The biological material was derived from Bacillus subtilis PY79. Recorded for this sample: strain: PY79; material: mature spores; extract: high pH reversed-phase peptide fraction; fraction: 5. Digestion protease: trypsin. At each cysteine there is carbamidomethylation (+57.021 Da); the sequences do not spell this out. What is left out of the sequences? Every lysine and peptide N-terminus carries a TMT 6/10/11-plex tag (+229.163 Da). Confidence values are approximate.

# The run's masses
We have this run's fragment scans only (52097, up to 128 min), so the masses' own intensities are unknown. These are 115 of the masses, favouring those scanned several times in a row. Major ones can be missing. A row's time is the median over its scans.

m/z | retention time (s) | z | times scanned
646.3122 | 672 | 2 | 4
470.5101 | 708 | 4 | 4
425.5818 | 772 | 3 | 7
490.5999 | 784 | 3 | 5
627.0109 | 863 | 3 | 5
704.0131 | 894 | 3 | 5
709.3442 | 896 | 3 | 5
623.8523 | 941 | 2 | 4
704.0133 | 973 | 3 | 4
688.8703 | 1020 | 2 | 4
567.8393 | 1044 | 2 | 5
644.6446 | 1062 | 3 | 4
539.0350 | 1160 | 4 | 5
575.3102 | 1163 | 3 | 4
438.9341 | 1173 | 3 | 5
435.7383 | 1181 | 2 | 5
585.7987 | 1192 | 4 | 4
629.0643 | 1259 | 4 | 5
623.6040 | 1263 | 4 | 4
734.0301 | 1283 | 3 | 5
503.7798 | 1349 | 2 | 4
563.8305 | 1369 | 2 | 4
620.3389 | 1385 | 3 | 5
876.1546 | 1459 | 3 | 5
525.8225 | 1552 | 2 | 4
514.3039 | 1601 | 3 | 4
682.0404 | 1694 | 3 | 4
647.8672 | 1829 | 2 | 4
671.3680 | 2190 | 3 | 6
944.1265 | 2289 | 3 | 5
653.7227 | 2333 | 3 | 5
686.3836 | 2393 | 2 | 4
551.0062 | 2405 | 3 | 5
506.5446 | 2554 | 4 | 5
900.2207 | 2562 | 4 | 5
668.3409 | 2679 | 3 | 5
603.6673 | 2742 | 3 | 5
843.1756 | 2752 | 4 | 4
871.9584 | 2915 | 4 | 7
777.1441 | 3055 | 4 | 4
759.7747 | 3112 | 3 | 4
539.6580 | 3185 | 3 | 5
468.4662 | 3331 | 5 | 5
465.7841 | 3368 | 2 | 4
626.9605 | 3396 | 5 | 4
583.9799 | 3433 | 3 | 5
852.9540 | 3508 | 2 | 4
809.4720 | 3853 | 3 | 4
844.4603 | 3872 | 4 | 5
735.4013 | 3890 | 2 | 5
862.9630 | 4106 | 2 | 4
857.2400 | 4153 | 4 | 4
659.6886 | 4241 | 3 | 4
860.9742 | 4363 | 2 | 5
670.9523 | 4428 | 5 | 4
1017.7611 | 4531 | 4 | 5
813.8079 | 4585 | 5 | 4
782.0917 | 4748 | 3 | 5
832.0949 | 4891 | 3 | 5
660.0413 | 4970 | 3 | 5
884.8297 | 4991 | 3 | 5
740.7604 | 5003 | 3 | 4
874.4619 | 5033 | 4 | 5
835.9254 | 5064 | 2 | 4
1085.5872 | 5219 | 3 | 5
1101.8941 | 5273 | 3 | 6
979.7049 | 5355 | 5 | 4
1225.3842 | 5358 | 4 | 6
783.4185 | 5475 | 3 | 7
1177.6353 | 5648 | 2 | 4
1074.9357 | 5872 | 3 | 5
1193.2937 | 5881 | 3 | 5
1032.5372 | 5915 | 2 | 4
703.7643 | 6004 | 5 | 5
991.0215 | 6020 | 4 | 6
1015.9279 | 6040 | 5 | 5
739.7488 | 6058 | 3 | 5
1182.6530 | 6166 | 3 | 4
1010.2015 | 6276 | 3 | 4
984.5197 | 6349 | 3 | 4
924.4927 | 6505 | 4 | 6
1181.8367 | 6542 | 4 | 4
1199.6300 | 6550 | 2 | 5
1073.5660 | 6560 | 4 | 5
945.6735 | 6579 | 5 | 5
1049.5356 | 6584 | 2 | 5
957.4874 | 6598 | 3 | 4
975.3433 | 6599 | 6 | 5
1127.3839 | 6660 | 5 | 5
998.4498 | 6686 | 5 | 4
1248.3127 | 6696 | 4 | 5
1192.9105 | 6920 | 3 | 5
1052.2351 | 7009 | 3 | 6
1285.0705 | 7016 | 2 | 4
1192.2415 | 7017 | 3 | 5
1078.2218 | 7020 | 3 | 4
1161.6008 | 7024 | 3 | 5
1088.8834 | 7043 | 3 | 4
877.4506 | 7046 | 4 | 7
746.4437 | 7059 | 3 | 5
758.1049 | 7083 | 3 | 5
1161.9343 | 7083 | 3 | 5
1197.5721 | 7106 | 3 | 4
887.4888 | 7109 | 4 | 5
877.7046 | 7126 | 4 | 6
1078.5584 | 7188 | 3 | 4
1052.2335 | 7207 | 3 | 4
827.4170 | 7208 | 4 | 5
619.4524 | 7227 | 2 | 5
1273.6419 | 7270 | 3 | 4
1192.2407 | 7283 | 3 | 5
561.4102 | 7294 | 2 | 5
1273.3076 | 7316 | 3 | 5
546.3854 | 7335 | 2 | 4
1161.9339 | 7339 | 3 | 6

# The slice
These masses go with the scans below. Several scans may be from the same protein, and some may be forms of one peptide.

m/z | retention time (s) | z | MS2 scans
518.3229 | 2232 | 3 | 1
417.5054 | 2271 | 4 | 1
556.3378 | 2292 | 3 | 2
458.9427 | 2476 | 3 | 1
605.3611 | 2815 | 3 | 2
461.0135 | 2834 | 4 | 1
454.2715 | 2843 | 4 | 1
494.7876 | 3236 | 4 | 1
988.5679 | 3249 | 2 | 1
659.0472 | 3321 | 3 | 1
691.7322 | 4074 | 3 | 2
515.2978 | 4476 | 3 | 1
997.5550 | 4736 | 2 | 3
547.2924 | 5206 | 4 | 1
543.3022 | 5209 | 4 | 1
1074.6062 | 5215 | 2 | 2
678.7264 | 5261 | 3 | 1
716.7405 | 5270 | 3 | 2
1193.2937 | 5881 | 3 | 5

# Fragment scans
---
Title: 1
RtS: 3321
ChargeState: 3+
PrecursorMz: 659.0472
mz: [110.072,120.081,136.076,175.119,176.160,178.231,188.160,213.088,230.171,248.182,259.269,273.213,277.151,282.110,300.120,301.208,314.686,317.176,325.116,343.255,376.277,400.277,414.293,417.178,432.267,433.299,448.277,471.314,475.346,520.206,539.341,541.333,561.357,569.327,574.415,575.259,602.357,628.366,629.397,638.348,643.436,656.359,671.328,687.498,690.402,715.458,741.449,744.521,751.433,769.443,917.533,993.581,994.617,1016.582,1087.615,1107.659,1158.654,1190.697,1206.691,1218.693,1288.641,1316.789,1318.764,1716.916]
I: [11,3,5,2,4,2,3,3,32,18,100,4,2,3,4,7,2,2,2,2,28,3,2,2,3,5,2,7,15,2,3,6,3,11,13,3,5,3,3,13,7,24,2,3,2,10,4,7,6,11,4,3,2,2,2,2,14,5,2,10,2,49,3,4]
Ions assigned:
intact tag	230.171
y(1)+	376.277
b(4)+	656.359
y(2)+	475.346
y(3)+	574.415
b(4)-H2O+	638.348
b(3)+	569.327
Imm-H	110.072
b(5)+	769.443
y(5)+	744.521
a(3)+	541.333
b(5)-H2O+	751.433
Imm-Y	136.076
int. PDS	300.120
a(5)+	741.449
b(2)+	432.267
y(4)+	687.498
a(4)+	628.366
int. PDS-H2O	282.110
b(10)+	1288.641
int. PDSYG	520.206
y(7)+	994.617
y(9)+	1206.691
Putative IDs:
  TTHSIPDSYGIVVK [confident, 99%]
Protein: Ribonuclease J1 (rnjA, Q45493)

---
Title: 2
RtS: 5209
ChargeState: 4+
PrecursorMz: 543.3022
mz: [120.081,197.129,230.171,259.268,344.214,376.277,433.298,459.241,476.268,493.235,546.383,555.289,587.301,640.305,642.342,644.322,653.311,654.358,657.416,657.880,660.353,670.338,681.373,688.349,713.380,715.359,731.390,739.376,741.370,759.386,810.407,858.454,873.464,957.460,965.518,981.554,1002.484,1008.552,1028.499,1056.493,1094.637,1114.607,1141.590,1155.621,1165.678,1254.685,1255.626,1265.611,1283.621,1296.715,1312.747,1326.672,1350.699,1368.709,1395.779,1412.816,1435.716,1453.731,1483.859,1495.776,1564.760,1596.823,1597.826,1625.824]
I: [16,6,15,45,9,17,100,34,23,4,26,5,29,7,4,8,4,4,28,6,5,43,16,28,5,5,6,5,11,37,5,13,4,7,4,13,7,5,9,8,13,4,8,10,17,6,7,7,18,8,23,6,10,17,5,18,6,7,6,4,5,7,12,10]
Ions assigned:
y(2)+	433.298
b(4)-H2O+	670.338
b(5)+	759.386
b(2)+	459.241
b(3)+	587.301
b(4)+	688.349
y(3)+	546.383
y(11)+	1312.747
y(1)+	376.277
y(10)+	1165.678
Imm-F	120.081
intact tag	230.171
y(9)+	1094.637
b(6)+	858.454
y(8)+	981.554
b(5)-H2O+	741.370
b(1)+	344.214
a(5)+	731.390
a(4)+	660.353
Putative IDs:
  NDQTAVFALGGLGEIGK plus a sodium ion in place of a proton (+21.982 Da), site not determined [fairly confident, 90%]
Protein: Ribonuclease J1 (rnjA, Q45493)

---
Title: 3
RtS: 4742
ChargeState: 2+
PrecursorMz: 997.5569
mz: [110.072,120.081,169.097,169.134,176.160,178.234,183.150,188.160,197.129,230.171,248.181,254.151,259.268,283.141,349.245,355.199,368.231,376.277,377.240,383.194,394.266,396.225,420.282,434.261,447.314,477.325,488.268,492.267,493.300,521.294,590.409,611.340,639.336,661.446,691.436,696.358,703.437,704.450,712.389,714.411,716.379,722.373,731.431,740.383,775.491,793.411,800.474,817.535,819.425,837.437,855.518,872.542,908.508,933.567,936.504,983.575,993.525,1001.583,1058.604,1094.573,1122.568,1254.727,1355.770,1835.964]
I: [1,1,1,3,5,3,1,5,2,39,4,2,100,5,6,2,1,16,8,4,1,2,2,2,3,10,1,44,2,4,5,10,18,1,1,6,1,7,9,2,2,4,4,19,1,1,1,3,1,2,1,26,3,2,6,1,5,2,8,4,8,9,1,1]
Ions assigned:
b(2)+	492.267
intact tag	230.171
y(6)+	872.542
b(4)+	740.383
b(3)+	639.336
y(1)+	376.277
y(2)+	477.325
a(3)+	611.340
a(4)+	712.389
y(10)+	1254.727
b(8)+	1122.568
y(8)+	1058.604
b(1)+	377.240
y(4)+	704.450
a(1)+	349.245
b(6)+	936.504
int. PAN	283.141
y(3)+	590.409
b(7)+	993.525
b(4)-H2O+	722.373
a(8)+	1094.573
int. PVGE	383.194
y(8)-NH3++	521.294
a(6)+	908.508
int. PV-CO	169.134
int. PVG	254.151
int. PANL	396.225
y(7)+	1001.583
int. PV	197.129
int. TPVG	355.199
b(5)+	837.437
int. PA	169.097
y(5)+	775.491
y(7)-H2O+	983.575
b(5)-H2O+	819.425
y(6)-NH3+	855.518
Imm-F	120.081
y(11)+	1355.770
Putative IDs:
  FDFTPVGEPANLTK [confident, 99%]
Protein: Ribonuclease J1 (rnjA, Q45493)

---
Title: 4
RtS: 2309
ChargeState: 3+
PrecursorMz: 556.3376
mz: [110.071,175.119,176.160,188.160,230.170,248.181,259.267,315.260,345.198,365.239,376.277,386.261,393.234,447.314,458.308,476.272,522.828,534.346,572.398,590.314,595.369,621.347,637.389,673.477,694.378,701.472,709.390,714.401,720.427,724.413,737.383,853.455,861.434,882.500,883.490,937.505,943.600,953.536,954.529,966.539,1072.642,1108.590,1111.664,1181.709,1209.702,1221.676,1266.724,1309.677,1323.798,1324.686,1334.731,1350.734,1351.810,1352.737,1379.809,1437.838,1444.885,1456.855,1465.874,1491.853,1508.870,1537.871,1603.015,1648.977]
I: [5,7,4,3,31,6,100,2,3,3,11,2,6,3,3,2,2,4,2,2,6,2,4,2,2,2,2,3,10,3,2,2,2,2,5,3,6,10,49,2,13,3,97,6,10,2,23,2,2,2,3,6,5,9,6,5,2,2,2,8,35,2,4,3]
Ions assigned:
intact tag	230.170
b(7)+	1266.724
b(5)+	1072.642
b(6)+	1209.702
y(1)+	175.119
b(4)+	943.600
a(6)+	1181.709
y(5)+	595.369
b(8)+	1379.809
Imm-H	110.071
a(8)+	1351.810
y(6)+	724.413
y(4)+	458.308
y(9)+	1323.798
y(8)+	966.539
y(7)+	853.455
a(2)+	673.477
b(2)+	701.472
Putative IDs:
  NKLEEHGLLR [confident, 99%]
Protein: Ribonuclease J1 (rnjA, Q45493)

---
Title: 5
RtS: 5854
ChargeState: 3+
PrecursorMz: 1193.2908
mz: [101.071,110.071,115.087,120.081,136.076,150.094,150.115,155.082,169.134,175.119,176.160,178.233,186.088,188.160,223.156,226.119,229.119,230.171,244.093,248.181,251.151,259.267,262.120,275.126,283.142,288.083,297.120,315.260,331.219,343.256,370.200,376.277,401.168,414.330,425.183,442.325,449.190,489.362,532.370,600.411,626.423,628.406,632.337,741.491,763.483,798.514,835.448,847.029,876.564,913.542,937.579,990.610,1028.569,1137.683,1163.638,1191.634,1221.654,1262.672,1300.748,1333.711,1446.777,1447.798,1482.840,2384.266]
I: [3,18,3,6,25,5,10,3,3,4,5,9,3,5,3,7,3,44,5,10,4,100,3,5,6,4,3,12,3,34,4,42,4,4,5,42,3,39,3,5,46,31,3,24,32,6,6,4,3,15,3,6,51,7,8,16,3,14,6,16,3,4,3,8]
Ions assigned: nothing assigned
Putative IDs: unknown

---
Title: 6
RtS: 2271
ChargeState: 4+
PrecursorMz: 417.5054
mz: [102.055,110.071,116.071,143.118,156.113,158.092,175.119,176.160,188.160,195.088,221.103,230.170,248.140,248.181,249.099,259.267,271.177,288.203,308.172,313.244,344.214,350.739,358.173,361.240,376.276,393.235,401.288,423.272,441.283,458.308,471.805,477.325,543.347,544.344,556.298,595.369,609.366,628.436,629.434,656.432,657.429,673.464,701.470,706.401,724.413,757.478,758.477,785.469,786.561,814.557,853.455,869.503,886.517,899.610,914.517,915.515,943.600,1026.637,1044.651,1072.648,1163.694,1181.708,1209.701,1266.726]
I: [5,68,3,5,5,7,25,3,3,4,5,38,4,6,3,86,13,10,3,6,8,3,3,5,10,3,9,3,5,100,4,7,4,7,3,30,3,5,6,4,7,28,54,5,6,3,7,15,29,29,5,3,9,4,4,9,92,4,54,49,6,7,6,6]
Same neutral mass as scan 4, in a different charge state. Shared peaks include scan 4's b(5)+, b(6)+, b(7)+, y(1)+, y(4)+, y(5)+, y(6)+ and y(7)+.
Ions assigned:
y(4)+	458.308
b(4)+	943.600
Imm-H	110.071
a(5)+	1044.651
b(2)+	701.470
b(5)+	1072.648
intact tag	230.170
y(5)+	595.369
b(3)+	814.557
a(3)+	786.561
y(1)+	175.119
y(2)-NH3+	271.177
y(2)+	288.203
y(3)+	401.288
b(1)+	344.214
a(6)+	1181.708
y(1)-NH3+	158.092
b(6)+	1209.701
y(6)+	724.413
b(7)+	1266.726
y(6)-H2O+	706.401
Imm-E	102.055
y(4)-NH3+	441.283
y(7)+	853.455
int. HG	195.088
int. HGL	308.172
Putative IDs:
  NKLEEHGLLR [confident, 99%]
Protein: Ribonuclease J1 (rnjA, Q45493)

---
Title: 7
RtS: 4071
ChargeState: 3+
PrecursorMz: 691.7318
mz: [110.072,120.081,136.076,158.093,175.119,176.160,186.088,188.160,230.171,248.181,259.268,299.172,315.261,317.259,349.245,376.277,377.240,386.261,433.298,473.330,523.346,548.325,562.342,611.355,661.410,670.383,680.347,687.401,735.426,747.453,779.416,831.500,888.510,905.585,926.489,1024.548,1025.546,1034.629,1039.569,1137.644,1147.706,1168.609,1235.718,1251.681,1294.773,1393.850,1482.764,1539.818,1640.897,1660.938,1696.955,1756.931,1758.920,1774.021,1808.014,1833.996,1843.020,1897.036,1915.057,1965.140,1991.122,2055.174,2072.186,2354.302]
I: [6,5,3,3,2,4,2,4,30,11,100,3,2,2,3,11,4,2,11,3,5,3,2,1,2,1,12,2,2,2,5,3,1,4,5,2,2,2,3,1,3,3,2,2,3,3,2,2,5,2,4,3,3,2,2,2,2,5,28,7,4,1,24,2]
Ions assigned:
intact tag	230.171
b(4)+	680.347
y(1)+	376.277
y(2)+	433.298
b(10)+	1640.897
b(6)+	926.489
b(5)+	779.416
Imm-F	120.081
y(11)+	1696.955
b(1)+	377.240
y(4)+	905.585
y(8)+	1393.850
y(6)+	1147.706
y(3)+	548.325
b(7)+	1039.569
b(8)+	1168.609
y(7)+	1294.773
a(1)+	349.245
y(5)+	1034.629
Putative IDs:
  FTSDVFLEKDGK [confident, 99%]
Protein: HPr-like protein Crh (crh, O06976)

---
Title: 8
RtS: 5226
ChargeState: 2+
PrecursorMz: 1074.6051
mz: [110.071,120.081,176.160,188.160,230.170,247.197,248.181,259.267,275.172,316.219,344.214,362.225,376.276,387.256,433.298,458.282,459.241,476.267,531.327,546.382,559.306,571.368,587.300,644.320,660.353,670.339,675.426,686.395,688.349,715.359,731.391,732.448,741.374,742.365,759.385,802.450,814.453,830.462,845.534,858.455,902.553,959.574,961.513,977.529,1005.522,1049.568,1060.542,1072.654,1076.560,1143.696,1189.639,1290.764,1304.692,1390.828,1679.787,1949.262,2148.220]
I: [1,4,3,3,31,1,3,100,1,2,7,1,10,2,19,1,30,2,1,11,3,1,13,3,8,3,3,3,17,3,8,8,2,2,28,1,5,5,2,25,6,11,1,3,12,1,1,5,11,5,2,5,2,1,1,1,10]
Relative to scan 2, this peptide measures about 21.98 Da lighter. Recurring here: scan 2's b(2)+, b(3)+, b(4)+, b(5)+, b(6)+, y(1)+, y(2)+ and y(3)+. Shifted by that mass: that scan's y(8)+ to 959.574, y(9)+ to 1072.654, y(10)+ to 1143.696, y(11)+ to 1290.764.
Ions assigned:
intact tag	230.170
b(2)+	459.241
b(5)+	759.385
b(6)+	858.455
y(2)+	433.298
b(4)+	688.349
b(3)+	587.300
b(7)+	1005.522
y(3)+	546.382
b(8)+	1076.560
y(8)+	959.574
parent+	2148.220
y(1)+	376.276
y(5)+	732.448
a(5)+	731.391
a(4)+	660.353
b(1)+	344.214
y(7)+	902.553
y(10)+	1143.696
a(6)+	830.462
y(9)+	1072.654
y(11)+	1290.764
Imm-F	120.081
y(4)+	675.426
a(3)+	559.306
a(7)+	977.529
b(4)-H2O+	670.339
b(5)-H2O+	741.374
b(9)+	1189.639
a(1)+	316.219
y(6)+	845.534
b(5)-NH3+	742.365
Putative IDs:
  NDQTAVFALGGLGEIGK [confident, 99%]
Protein: Ribonuclease J1 (rnjA, Q45493)

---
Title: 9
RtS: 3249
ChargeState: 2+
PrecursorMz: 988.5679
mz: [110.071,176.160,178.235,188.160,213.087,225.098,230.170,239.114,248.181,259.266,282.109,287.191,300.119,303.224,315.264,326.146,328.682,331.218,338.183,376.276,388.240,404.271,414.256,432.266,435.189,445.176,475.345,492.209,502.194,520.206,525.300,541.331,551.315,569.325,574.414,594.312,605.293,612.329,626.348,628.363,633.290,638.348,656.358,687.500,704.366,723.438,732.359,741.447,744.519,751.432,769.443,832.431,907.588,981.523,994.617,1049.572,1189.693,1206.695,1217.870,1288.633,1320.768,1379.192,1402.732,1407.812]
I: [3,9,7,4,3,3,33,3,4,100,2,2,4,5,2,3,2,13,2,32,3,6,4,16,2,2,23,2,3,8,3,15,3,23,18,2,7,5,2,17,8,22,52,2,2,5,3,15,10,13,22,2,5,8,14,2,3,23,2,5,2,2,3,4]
Ions assigned:
b(4)+	656.358
intact tag	230.170
y(1)+	376.276
b(3)+	569.325
y(9)+	1206.695
y(2)+	475.345
b(5)+	769.443
b(4)-H2O+	638.348
y(3)+	574.414
a(4)+	628.363
b(2)+	432.266
a(3)+	541.331
a(5)+	741.447
y(7)+	994.617
b(1)+	331.218
b(5)-H2O+	751.432
y(5)+	744.519
int. PDSYGI	633.290
int. PDSYG	520.206
b(7)+	981.523
a(2)+	404.271
a(1)+	303.224
b(10)+	1288.633
y(6)+	907.588
b(2)-H2O+	414.256
int. PDS	300.119
int. TH	239.114
Imm-H	110.071
b(3)-H2O+	551.315
int. HS	225.098
int. THS	326.146
int. PD	213.087
y(4)+	687.500
int. PDS-H2O	282.109
int. HSI	338.183
Putative IDs:
  TTHSIPDSYGIVVK isolated at M+1 [confident, 99%]
Protein: Ribonuclease J1 (rnjA, Q45493)

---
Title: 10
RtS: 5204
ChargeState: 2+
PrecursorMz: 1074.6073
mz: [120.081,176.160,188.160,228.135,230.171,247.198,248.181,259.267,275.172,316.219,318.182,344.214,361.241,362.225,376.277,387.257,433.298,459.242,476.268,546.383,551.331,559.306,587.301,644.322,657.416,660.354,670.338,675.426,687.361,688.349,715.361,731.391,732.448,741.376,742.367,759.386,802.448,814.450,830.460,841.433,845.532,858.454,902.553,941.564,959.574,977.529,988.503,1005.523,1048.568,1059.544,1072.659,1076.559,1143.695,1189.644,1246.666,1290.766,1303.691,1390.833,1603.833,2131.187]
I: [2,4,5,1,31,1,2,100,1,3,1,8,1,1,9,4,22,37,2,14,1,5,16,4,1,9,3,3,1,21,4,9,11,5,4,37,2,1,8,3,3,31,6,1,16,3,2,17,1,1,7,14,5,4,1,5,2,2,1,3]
Same precursor as scan 8 and at about the same time. Shared peaks include scan 8's y(4)+, y(5)+, y(6)+, y(7)+, y(8)+, y(9)+, y(10)+ and y(11)+.
Ions assigned:
b(2)+	459.242
b(5)+	759.386
intact tag	230.171
b(6)+	858.454
y(2)+	433.298
b(4)+	688.349
b(7)+	1005.523
y(8)+	959.574
b(3)+	587.301
y(3)+	546.383
b(8)+	1076.559
y(5)+	732.448
y(1)+	376.277
a(5)+	731.391
a(4)+	660.354
a(6)+	830.460
b(1)+	344.214
y(9)+	1072.659
y(7)+	902.553
y(11)+	1290.766
y(10)+	1143.695
a(3)+	559.306
b(5)-H2O+	741.376
b(9)+	1189.644
y(6)+	845.532
y(4)+	675.426
a(1)+	316.219
a(7)+	977.529
b(6)-NH3+	841.433
b(4)-H2O+	670.338
Imm-F	120.081
b(11)+	1303.691
b(7)-NH3+	988.503
a(8)+	1048.568
int. AVF	318.182
y(8)-H2O+	941.564
b(10)+	1246.666
int. LGG	228.135
y(4)-H2O+	657.416
Putative IDs:
  NDQTAVFALGGLGEIGK [confident, 99%]
Protein: Ribonuclease J1 (rnjA, Q45493)

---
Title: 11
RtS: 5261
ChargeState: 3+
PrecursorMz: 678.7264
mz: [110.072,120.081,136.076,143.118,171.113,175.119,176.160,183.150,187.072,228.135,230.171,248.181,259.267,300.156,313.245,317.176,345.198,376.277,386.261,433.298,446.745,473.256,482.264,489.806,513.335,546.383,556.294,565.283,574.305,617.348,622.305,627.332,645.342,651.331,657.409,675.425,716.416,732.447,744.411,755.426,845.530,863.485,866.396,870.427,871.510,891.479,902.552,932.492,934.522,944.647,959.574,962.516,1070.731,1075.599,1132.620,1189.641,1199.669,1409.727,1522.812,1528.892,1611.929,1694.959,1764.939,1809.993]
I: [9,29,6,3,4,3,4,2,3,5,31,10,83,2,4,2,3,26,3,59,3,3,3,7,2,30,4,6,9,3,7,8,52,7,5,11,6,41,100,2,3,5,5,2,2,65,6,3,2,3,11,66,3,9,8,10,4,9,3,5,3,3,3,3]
Relative to scan 8, the neutral mass is about 114.04 Da lighter. Recurring here: that scan's y(1)+, y(2)+, y(3)+, y(4)+, y(5)+, y(6)+, y(7)+ and y(8)+. Shifted by that mass: scan 8's b(2)+ to 345.198 (b(1)+ here), b(3)+ to 473.256 (b(2)+ here), b(4)+ to 574.305 (b(3)+ here), b(5)+ to 645.342 (b(4)+ here), b(6)+ to 744.411 (b(5)+ here).
Ions assigned:
b(5)+	744.411
b(7)+	962.516
b(6)+	891.479
y(2)+	433.298
b(4)+	645.342
y(5)+	732.447
intact tag	230.171
y(3)+	546.383
Imm-F	120.081
y(1)+	376.277
y(4)+	675.425
y(8)+	959.574
b(10)+	1189.641
b(8)+	1075.599
b(3)+	574.305
b(4)-H2O+	627.332
b(9)+	1132.620
y(7)+	902.552
a(5)+	716.416
int. LGG	228.135
y(4)-H2O+	657.409
a(6)+	863.485
b(3)-H2O+	556.294
int. AV	171.113
b(1)+	345.198
int. GE	187.072
y(6)+	845.530
a(4)+	617.348
int. AV-CO	143.118
b(2)+	473.256
int. LGE	300.156
a(7)+	934.522
Putative IDs:
  DQTAVFALGGLGEIGK [confident, 99%]
Protein: Ribonuclease J1 (rnjA, Q45493)

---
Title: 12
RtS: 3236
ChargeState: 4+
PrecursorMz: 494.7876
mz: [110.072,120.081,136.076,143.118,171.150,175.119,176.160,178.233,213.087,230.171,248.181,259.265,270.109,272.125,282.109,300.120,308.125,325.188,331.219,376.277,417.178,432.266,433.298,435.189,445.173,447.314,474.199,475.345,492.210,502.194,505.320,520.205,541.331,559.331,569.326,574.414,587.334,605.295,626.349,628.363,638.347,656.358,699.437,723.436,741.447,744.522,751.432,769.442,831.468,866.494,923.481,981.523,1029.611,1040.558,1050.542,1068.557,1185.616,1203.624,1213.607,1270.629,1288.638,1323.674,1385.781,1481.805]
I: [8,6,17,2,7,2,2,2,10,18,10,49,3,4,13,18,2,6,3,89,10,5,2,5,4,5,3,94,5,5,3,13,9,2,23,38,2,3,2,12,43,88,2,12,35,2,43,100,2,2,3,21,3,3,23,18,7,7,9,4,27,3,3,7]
Ions assigned:
b(5)+	769.442
y(2)+	475.345
y(1)+	376.277
b(4)+	656.358
b(4)-H2O+	638.347
b(5)-H2O+	751.432
y(3)+	574.414
a(5)+	741.447
b(10)+	1288.638
b(3)+	569.326
b(8)-H2O+	1050.542
b(7)+	981.523
int. PDS	300.120
intact tag	230.171
b(8)+	1068.557
Imm-Y	136.076
int. PDS-H2O	282.109
int. PDSYG	520.205
a(4)+	628.363
int. PD	213.087
a(3)+	541.331
b(9)-H2O+	1213.607
Imm-H	110.072
b(2)+	432.266
b(10)-H2O+	1270.629
a(8)+	1040.558
b(1)+	331.219
int. SYG	308.125
b(6)+	866.494
y(5)+	744.522
Putative IDs:
  TTHSIPDSYGIVVK isolated at M+1 [confident, 99%]
Protein: Ribonuclease J1 (rnjA, Q45493)

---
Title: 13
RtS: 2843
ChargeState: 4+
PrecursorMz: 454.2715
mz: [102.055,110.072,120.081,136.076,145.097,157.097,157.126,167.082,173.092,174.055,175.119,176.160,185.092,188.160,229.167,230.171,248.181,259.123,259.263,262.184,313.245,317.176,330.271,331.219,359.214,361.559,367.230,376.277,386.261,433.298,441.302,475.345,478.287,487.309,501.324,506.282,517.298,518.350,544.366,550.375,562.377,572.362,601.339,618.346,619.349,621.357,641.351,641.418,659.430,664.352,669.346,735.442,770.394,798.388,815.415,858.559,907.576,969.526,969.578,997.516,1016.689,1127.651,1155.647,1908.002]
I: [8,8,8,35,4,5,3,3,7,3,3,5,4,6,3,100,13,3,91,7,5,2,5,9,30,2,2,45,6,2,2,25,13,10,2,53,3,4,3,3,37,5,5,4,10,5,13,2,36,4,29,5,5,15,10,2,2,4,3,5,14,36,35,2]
Ions assigned:
intact tag	230.171
b(2)+	506.282
y(1)+	376.277
y(3)+	562.377
y(4)+	659.430
a(5)+	1127.651
Imm-Y	136.076
b(5)+	1155.647
b(1)+	359.214
b(3)+	669.346
y(2)+	475.345
b(4)+	798.388
y(5)+	1016.689
a(2)+	478.287
a(3)+	641.351
int. EK	487.309
a(1)+	331.219
Imm-E	102.055
Imm-F	120.081
int. PS-CO	157.097
a(4)+	770.394
b(6)-NH3++	618.346
int. PS	185.092
int. PS-H2O	167.082
y(3)-H2O+	544.366
y(4)-H2O+	641.418
Putative IDs:
  EFYEKPSVK [confident, 99%]
Protein: Small ribosomal subunit protein bS21 (rpsU, P21478)

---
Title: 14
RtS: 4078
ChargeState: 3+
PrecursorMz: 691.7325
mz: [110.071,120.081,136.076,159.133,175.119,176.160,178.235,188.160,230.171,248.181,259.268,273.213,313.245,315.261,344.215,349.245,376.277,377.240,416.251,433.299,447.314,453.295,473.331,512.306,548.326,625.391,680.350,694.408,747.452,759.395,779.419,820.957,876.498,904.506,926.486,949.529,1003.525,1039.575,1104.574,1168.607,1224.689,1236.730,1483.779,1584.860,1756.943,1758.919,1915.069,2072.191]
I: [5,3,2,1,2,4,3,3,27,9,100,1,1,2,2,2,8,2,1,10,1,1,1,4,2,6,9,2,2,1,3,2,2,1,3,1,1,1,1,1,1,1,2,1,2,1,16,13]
Same precursor as scan 7 and at about the same time. Shared peaks include that scan's b(4)+, b(5)+, b(6)+, b(7)+, b(8)+, y(1)+, y(2)+ and y(3)+.
Ions assigned:
intact tag	230.171
y(2)+	433.299
b(4)+	680.350
y(1)+	376.277
Imm-F	120.081
b(6)+	926.486
b(5)+	779.419
b(1)+	377.240
b(10)++	820.957
y(3)+	548.326
a(1)+	349.245
b(7)+	1039.575
b(8)+	1168.607
y(4)++	453.295
Putative IDs:
  FTSDVFLEKDGK [confident, 99%]
Protein: HPr-like protein Crh (crh, O06976)

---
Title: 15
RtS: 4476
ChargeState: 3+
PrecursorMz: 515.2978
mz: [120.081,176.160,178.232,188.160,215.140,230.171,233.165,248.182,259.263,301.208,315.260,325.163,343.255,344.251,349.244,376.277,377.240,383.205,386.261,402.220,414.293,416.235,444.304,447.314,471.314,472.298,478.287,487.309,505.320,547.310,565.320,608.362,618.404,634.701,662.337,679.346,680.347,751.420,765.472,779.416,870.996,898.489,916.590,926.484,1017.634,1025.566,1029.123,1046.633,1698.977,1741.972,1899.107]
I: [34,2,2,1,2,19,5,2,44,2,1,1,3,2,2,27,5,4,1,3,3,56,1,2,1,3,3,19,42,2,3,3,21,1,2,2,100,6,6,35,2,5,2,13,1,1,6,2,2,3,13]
Compared with scan 7, this peptide measures about 529.30 Da lighter. Shared peaks include scan 7's b(1)+, b(4)+, b(5)+, b(6)+ and y(1)+. Moved by the same mass: that scan's y(5)+ to 505.320 (y(2)+ here), y(6)+ to 618.404 (y(3)+ here), y(7)+ to 765.472 (y(4)+ here).
Ions assigned:
b(4)+	680.347
y(2)+	505.320
b(5)+	779.416
Imm-F	120.081
y(1)+	376.277
y(3)+	618.404
y(2)-H2O+	487.309
intact tag	230.171
b(6)+	926.484
a(5)+	751.420
y(4)+	765.472
a(6)+	898.489
b(1)+	377.240
b(2)+	478.287
b(3)+	565.320
b(3)-H2O+	547.310
b(4)-H2O+	662.337
a(1)+	349.244
Putative IDs:
  FTSDVFLEK [confident, 99%]
Protein: HPr-like protein Crh (crh, O06976)

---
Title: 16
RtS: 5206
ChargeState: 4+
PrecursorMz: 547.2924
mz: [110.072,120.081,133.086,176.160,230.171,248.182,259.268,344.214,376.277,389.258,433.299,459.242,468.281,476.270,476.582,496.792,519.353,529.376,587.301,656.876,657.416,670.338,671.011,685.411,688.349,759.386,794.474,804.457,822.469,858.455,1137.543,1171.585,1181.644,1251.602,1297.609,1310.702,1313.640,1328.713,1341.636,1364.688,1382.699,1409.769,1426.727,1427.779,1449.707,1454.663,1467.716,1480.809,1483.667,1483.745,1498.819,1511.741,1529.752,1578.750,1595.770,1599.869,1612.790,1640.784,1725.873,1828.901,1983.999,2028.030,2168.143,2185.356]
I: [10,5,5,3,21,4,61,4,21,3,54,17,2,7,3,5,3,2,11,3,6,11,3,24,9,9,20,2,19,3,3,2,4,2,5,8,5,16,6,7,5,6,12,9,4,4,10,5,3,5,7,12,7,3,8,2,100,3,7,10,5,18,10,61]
Ions assigned: nothing assigned
Putative IDs: unknown

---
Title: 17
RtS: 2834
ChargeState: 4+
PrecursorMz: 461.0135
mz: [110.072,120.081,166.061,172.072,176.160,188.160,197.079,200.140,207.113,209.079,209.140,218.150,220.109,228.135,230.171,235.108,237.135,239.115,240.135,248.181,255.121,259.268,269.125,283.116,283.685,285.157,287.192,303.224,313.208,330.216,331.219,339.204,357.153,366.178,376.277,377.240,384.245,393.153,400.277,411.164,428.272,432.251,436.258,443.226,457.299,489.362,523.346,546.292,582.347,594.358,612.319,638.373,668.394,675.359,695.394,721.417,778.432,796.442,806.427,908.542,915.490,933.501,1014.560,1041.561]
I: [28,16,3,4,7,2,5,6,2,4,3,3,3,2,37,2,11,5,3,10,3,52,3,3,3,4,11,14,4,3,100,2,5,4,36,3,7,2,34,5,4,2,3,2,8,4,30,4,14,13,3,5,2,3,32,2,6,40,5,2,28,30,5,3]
Ions assigned:
b(1)+	331.219
y(5)+	796.442
intact tag	230.171
y(1)+	376.277
a(2)+	400.277
y(4)+	695.394
y(6)+	933.501
y(2)+	523.346
y(6)-H2O+	915.490
Imm-H	110.072
Imm-F	120.081
b(4)+	582.347
a(1)+	303.224
int. VH	237.135
int. NI-CO	200.140
y(5)-H2O+	778.432
int. HT	239.115
y(7)-H2O+	1014.560
y(3)+	638.373
int. HTGD	411.164
int. GNI	285.157
int. GN	172.072
b(2)+	428.272
int. PPGN	366.178
int. PGN	269.125
int. VH-CO	209.140
int. NI	228.135
b(7)+	908.542
Putative IDs:
  TPPGNIVHTGDFK [confident, 99%]
Protein: Ribonuclease J1 (rnjA, Q45493)

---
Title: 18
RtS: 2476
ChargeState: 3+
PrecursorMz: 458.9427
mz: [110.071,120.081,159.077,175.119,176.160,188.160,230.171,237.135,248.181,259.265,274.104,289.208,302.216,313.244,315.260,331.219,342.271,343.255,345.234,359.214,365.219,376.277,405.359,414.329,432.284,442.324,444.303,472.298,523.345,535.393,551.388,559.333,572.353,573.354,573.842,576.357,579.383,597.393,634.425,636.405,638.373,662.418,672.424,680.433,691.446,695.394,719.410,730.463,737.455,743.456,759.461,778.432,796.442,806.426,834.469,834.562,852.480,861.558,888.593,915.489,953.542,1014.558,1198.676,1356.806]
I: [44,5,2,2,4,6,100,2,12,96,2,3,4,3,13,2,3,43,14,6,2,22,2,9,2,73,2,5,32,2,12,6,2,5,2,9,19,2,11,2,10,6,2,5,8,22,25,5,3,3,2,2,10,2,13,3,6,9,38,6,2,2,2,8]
Relative to scan 17, the neutral mass is about 466.22 Da lighter. Shared peaks include that scan's y(1)+, y(2)+, y(3)+, y(4)+ and y(5)+. Shifted by that mass: scan 17's b(7)+ to 442.324 (b(2)+ here).
Ions assigned:
intact tag	230.171
b(2)+	442.324
Imm-H	110.071
b(1)+	343.255
y(2)+	523.345
y(1)+	376.277
y(4)+	695.394
b(3)+	579.383
a(1)+	315.260
b(6)-H2O+	834.469
a(3)+	551.388
y(3)+	638.373
y(5)+	796.442
a(2)+	414.329
y(6)-H2O+	915.489
b(6)+	852.480
b(4)-H2O+	662.418
b(4)+	680.433
Imm-F	120.081
b(5)+	737.455
y(5)-H2O+	778.432
int. TG	159.077
int. TGD	274.104
int. VH	237.135
y(7)-H2O+	1014.558
Putative IDs:
  IVHTGDFK [confident, 99%]
Protein: Ribonuclease J1 (rnjA, Q45493)

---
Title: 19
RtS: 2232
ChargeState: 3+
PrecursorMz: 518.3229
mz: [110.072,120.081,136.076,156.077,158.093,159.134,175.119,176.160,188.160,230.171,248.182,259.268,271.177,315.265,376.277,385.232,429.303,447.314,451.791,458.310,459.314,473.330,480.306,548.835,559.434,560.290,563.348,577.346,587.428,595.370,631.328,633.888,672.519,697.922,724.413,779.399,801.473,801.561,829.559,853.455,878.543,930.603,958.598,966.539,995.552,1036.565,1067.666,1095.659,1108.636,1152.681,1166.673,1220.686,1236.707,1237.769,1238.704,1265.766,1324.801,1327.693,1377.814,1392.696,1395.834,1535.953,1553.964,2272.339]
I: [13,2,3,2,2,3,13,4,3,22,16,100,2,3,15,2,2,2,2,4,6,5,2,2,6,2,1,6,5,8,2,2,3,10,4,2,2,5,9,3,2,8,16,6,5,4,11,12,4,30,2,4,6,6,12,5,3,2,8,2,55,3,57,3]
Against scan 4, this peptide measures about 114.04 Da lighter. Shared peaks include scan 4's y(1)+, y(4)+, y(5)+, y(6)+, y(7)+ and y(8)+. Shifted by that mass: scan 4's b(2)+ to 587.428 (b(1)+ here), b(4)+ to 829.559 (b(3)+ here), b(5)+ to 958.598 (b(4)+ here), b(6)+ to 1095.659 (b(5)+ here), b(7)+ to 1152.681 (b(6)+ here).
Ions assigned:
b(6)+	1152.681
intact tag	230.171
b(4)+	958.598
y(1)+	175.119
Imm-H	110.072
b(5)+	1095.659
a(5)+	1067.666
b(3)+	829.559
a(4)+	930.603
y(5)+	595.370
y(8)+	966.539
a(7)+	1237.769
a(1)+	559.434
b(1)+	587.428
b(7)+	1265.766
a(3)+	801.561
y(6)+	724.413
y(4)+	458.310
a(2)+	672.519
y(7)+	853.455
y(1)-NH3+	158.093
y(2)-NH3+	271.177
Putative IDs:
  KLEEHGLLR [confident, 99%]
Protein: Ribonuclease J1 (rnjA, Q45493)

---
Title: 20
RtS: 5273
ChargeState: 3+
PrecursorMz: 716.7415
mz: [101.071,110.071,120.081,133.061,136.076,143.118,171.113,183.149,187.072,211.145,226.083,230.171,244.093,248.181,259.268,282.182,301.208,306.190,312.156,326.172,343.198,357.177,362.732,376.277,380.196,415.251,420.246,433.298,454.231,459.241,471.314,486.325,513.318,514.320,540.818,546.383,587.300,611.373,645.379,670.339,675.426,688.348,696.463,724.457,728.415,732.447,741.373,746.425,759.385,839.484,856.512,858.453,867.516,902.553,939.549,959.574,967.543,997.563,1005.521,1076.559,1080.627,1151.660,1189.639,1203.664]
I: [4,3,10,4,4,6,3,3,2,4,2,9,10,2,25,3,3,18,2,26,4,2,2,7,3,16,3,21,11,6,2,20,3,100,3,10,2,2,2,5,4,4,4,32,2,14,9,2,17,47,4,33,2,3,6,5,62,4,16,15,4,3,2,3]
The same neutral mass as scan 10, at another charge. Recurring here: that scan's b(9)+, y(1)+, y(2)+, y(3)+, y(4)+, y(5)+, y(7)+ and y(8)+.
Ions assigned:
b(6)+	858.453
y(2)+	433.298
b(5)+	759.385
b(7)+	1005.521
b(8)+	1076.559
y(5)+	732.447
Imm-F	120.081
y(3)+	546.383
intact tag	230.171
b(5)-H2O+	741.373
y(1)+	376.277
b(2)+	459.241
b(4)-H2O+	670.339
y(8)+	959.574
b(4)+	688.348
Imm-Q	101.071
y(4)+	675.426
y(7)+	902.553
int. GLGE	357.177
b(3)+	587.300
b(9)+	1189.639
Putative IDs:
  NDQTAVFALGGLGEIGK [confident, 99%]
Protein: Ribonuclease J1 (rnjA, Q45493)

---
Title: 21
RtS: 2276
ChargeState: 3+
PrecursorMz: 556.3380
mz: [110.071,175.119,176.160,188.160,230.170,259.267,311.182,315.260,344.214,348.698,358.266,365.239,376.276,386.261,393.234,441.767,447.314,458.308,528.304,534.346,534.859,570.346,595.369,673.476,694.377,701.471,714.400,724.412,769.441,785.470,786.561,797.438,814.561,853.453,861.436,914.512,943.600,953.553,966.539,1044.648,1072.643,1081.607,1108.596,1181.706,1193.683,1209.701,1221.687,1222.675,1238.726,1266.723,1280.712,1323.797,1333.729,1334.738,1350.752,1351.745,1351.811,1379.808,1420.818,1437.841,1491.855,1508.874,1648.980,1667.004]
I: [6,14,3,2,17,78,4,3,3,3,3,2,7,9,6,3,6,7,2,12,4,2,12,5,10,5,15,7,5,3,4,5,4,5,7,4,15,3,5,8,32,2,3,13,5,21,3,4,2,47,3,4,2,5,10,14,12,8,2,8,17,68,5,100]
The same neutral mass as scan 6, at another charge and at about the same time. Recurring here: scan 6's b(5)+, b(6)+, b(7)+, y(1)+, y(4)+, y(5)+, y(6)+ and y(7)+.
Ions assigned:
parent+	1667.004
b(7)+	1266.723
b(5)+	1072.643
b(6)+	1209.701
intact tag	230.170
b(4)+	943.600
y(1)+	175.119
a(6)+	1181.706
y(5)+	595.369
a(8)+	1351.811
b(8)+	1379.808
a(5)+	1044.648
y(4)+	458.308
y(6)+	724.412
Imm-H	110.071
y(7)+	853.453
a(2)+	673.476
b(2)+	701.471
y(8)+	966.539
b(3)+	814.561
y(9)+	1323.797
a(3)+	786.561
b(1)+	344.214
a(7)+	1238.726
Putative IDs:
  NKLEEHGLLR [confident, 99%]
Protein: Ribonuclease J1 (rnjA, Q45493)
Apparently also in the isolation window: GVPSSGM(+15.99)ICSAK, 3+, precursor 556.63. Ions: y(1)+ 376.276, b(2)+ 386.261, y(2)+ 447.314, y(3)+ 534.346, b(4)+ 570.346, y(4)+ 694.377, b(6)+ 714.400, b(7)+ 861.436

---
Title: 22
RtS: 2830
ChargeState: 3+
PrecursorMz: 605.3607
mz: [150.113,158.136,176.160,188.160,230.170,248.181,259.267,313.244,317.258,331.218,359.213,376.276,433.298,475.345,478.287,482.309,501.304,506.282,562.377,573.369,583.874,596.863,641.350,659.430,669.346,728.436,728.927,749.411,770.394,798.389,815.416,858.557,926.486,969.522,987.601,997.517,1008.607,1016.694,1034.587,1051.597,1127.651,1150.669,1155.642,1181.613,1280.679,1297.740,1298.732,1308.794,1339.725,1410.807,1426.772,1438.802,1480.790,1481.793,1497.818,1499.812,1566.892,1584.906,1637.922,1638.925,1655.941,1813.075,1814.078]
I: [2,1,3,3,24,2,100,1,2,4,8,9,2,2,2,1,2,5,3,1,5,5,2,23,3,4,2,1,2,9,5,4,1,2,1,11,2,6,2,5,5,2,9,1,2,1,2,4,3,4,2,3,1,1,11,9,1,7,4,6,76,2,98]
Same neutral mass as scan 13, at another charge and at about the same time. Shared peaks include that scan's b(3)+, b(4)+, b(5)+, y(1)+, y(2)+, y(3)+, y(4)+ and y(5)+.
Ions assigned:
parent+	1814.078
intact tag	230.170
y(4)+	659.430
b(5)+	1155.642
y(1)+	376.276
b(4)+	798.389
b(1)+	359.213
y(5)+	1016.694
b(2)+	506.282
a(5)+	1127.651
y(7)+	1308.794
y(8)++	728.436
a(8)+	1410.807
a(1)+	331.218
b(3)+	669.346
b(7)+	1339.725
b(8)+	1438.802
y(3)+	562.377
a(4)+	770.394
y(2)+	475.345
a(2)+	478.287
a(3)+	641.350
y(6)++	573.369
Putative IDs:
  EFYEKPSVK [confident, 99%]
Protein: Small ribosomal subunit protein bS21 (rpsU, P21478)

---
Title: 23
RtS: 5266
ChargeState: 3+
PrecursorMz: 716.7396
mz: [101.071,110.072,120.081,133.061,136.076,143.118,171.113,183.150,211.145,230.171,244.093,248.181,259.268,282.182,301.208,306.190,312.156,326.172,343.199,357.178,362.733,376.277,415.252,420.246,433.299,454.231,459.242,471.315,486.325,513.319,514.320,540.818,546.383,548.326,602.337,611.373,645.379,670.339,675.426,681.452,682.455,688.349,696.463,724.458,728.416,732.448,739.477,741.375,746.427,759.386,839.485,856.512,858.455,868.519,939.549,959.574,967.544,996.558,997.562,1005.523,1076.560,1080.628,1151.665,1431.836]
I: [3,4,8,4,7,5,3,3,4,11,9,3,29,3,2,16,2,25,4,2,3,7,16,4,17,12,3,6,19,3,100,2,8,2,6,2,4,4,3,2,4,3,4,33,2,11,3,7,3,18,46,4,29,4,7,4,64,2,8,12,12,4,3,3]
Same neutral mass as scan 8, in a different charge state. The peaks in common include that scan's b(7)+, b(8)+, y(1)+, y(2)+, y(3)+, y(4)+, y(5)+ and y(8)+.
Ions assigned:
b(6)+	858.455
b(5)+	759.386
y(2)+	433.299
b(8)+	1076.560
b(7)+	1005.523
intact tag	230.171
y(5)+	732.448
Imm-F	120.081
y(3)+	546.383
y(1)+	376.277
b(5)-H2O+	741.375
y(16)+++	602.337
b(4)-H2O+	670.339
y(8)+	959.574
b(2)+	459.242
Imm-Q	101.071
b(4)+	688.349
y(4)+	675.426
int. GLGE	357.178
Putative IDs:
  NDQTAVFALGGLGEIGK [confident, 99%]
Protein: Ribonuclease J1 (rnjA, Q45493)

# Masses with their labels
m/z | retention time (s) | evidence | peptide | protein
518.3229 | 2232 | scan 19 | KLEEHGLLR | rnjA
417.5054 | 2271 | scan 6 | NKLEEHGLLR | rnjA
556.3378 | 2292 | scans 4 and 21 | NKLEEHGLLR | rnjA
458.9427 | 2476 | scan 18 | IVHTGDFK | rnjA
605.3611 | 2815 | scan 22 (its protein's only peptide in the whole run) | EFYEKPSVK | rpsU (rests on one peptide)
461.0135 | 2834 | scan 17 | TPPGNIVHTGDFK | rnjA
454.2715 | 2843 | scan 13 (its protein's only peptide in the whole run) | EFYEKPSVK | rpsU (rests on one peptide)
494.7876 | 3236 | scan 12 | TTHSIPDSYGIVVK isolated at M+1 | rnjA
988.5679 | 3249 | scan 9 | TTHSIPDSYGIVVK isolated at M+1 | rnjA
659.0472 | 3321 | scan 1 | TTHSIPDSYGIVVK | rnjA
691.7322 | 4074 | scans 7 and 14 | FTSDVFLEKDGK | crh
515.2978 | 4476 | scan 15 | FTSDVFLEK | crh
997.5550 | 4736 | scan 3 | FDFTPVGEPANLTK | rnjA
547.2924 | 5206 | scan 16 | not assigned | -
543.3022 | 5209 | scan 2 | NDQTAVFALGGLGEIGK with a sodium ion in place of a proton (+21.982 Da); the site is not settled | rnjA
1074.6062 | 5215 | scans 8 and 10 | NDQTAVFALGGLGEIGK | rnjA
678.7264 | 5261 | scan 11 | DQTAVFALGGLGEIGK | rnjA
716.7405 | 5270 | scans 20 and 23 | NDQTAVFALGGLGEIGK | rnjA
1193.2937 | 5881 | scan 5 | not assigned | -

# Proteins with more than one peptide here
- Scans 1, 2, 3, 4, 6, 8, 9, 10, 11, 12, 17, 18, 19, 20, 21 and 23: 8 peptides of Ribonuclease J1 (rnjA, Q45493). These scans cover residues 6-22, 106-115 and 140-180 of its 555 residues.
- Scans 7, 14 and 15: 2 peptides of HPr-like protein Crh (crh, O06976). These scans cover residues 29-40 of its 85 residues.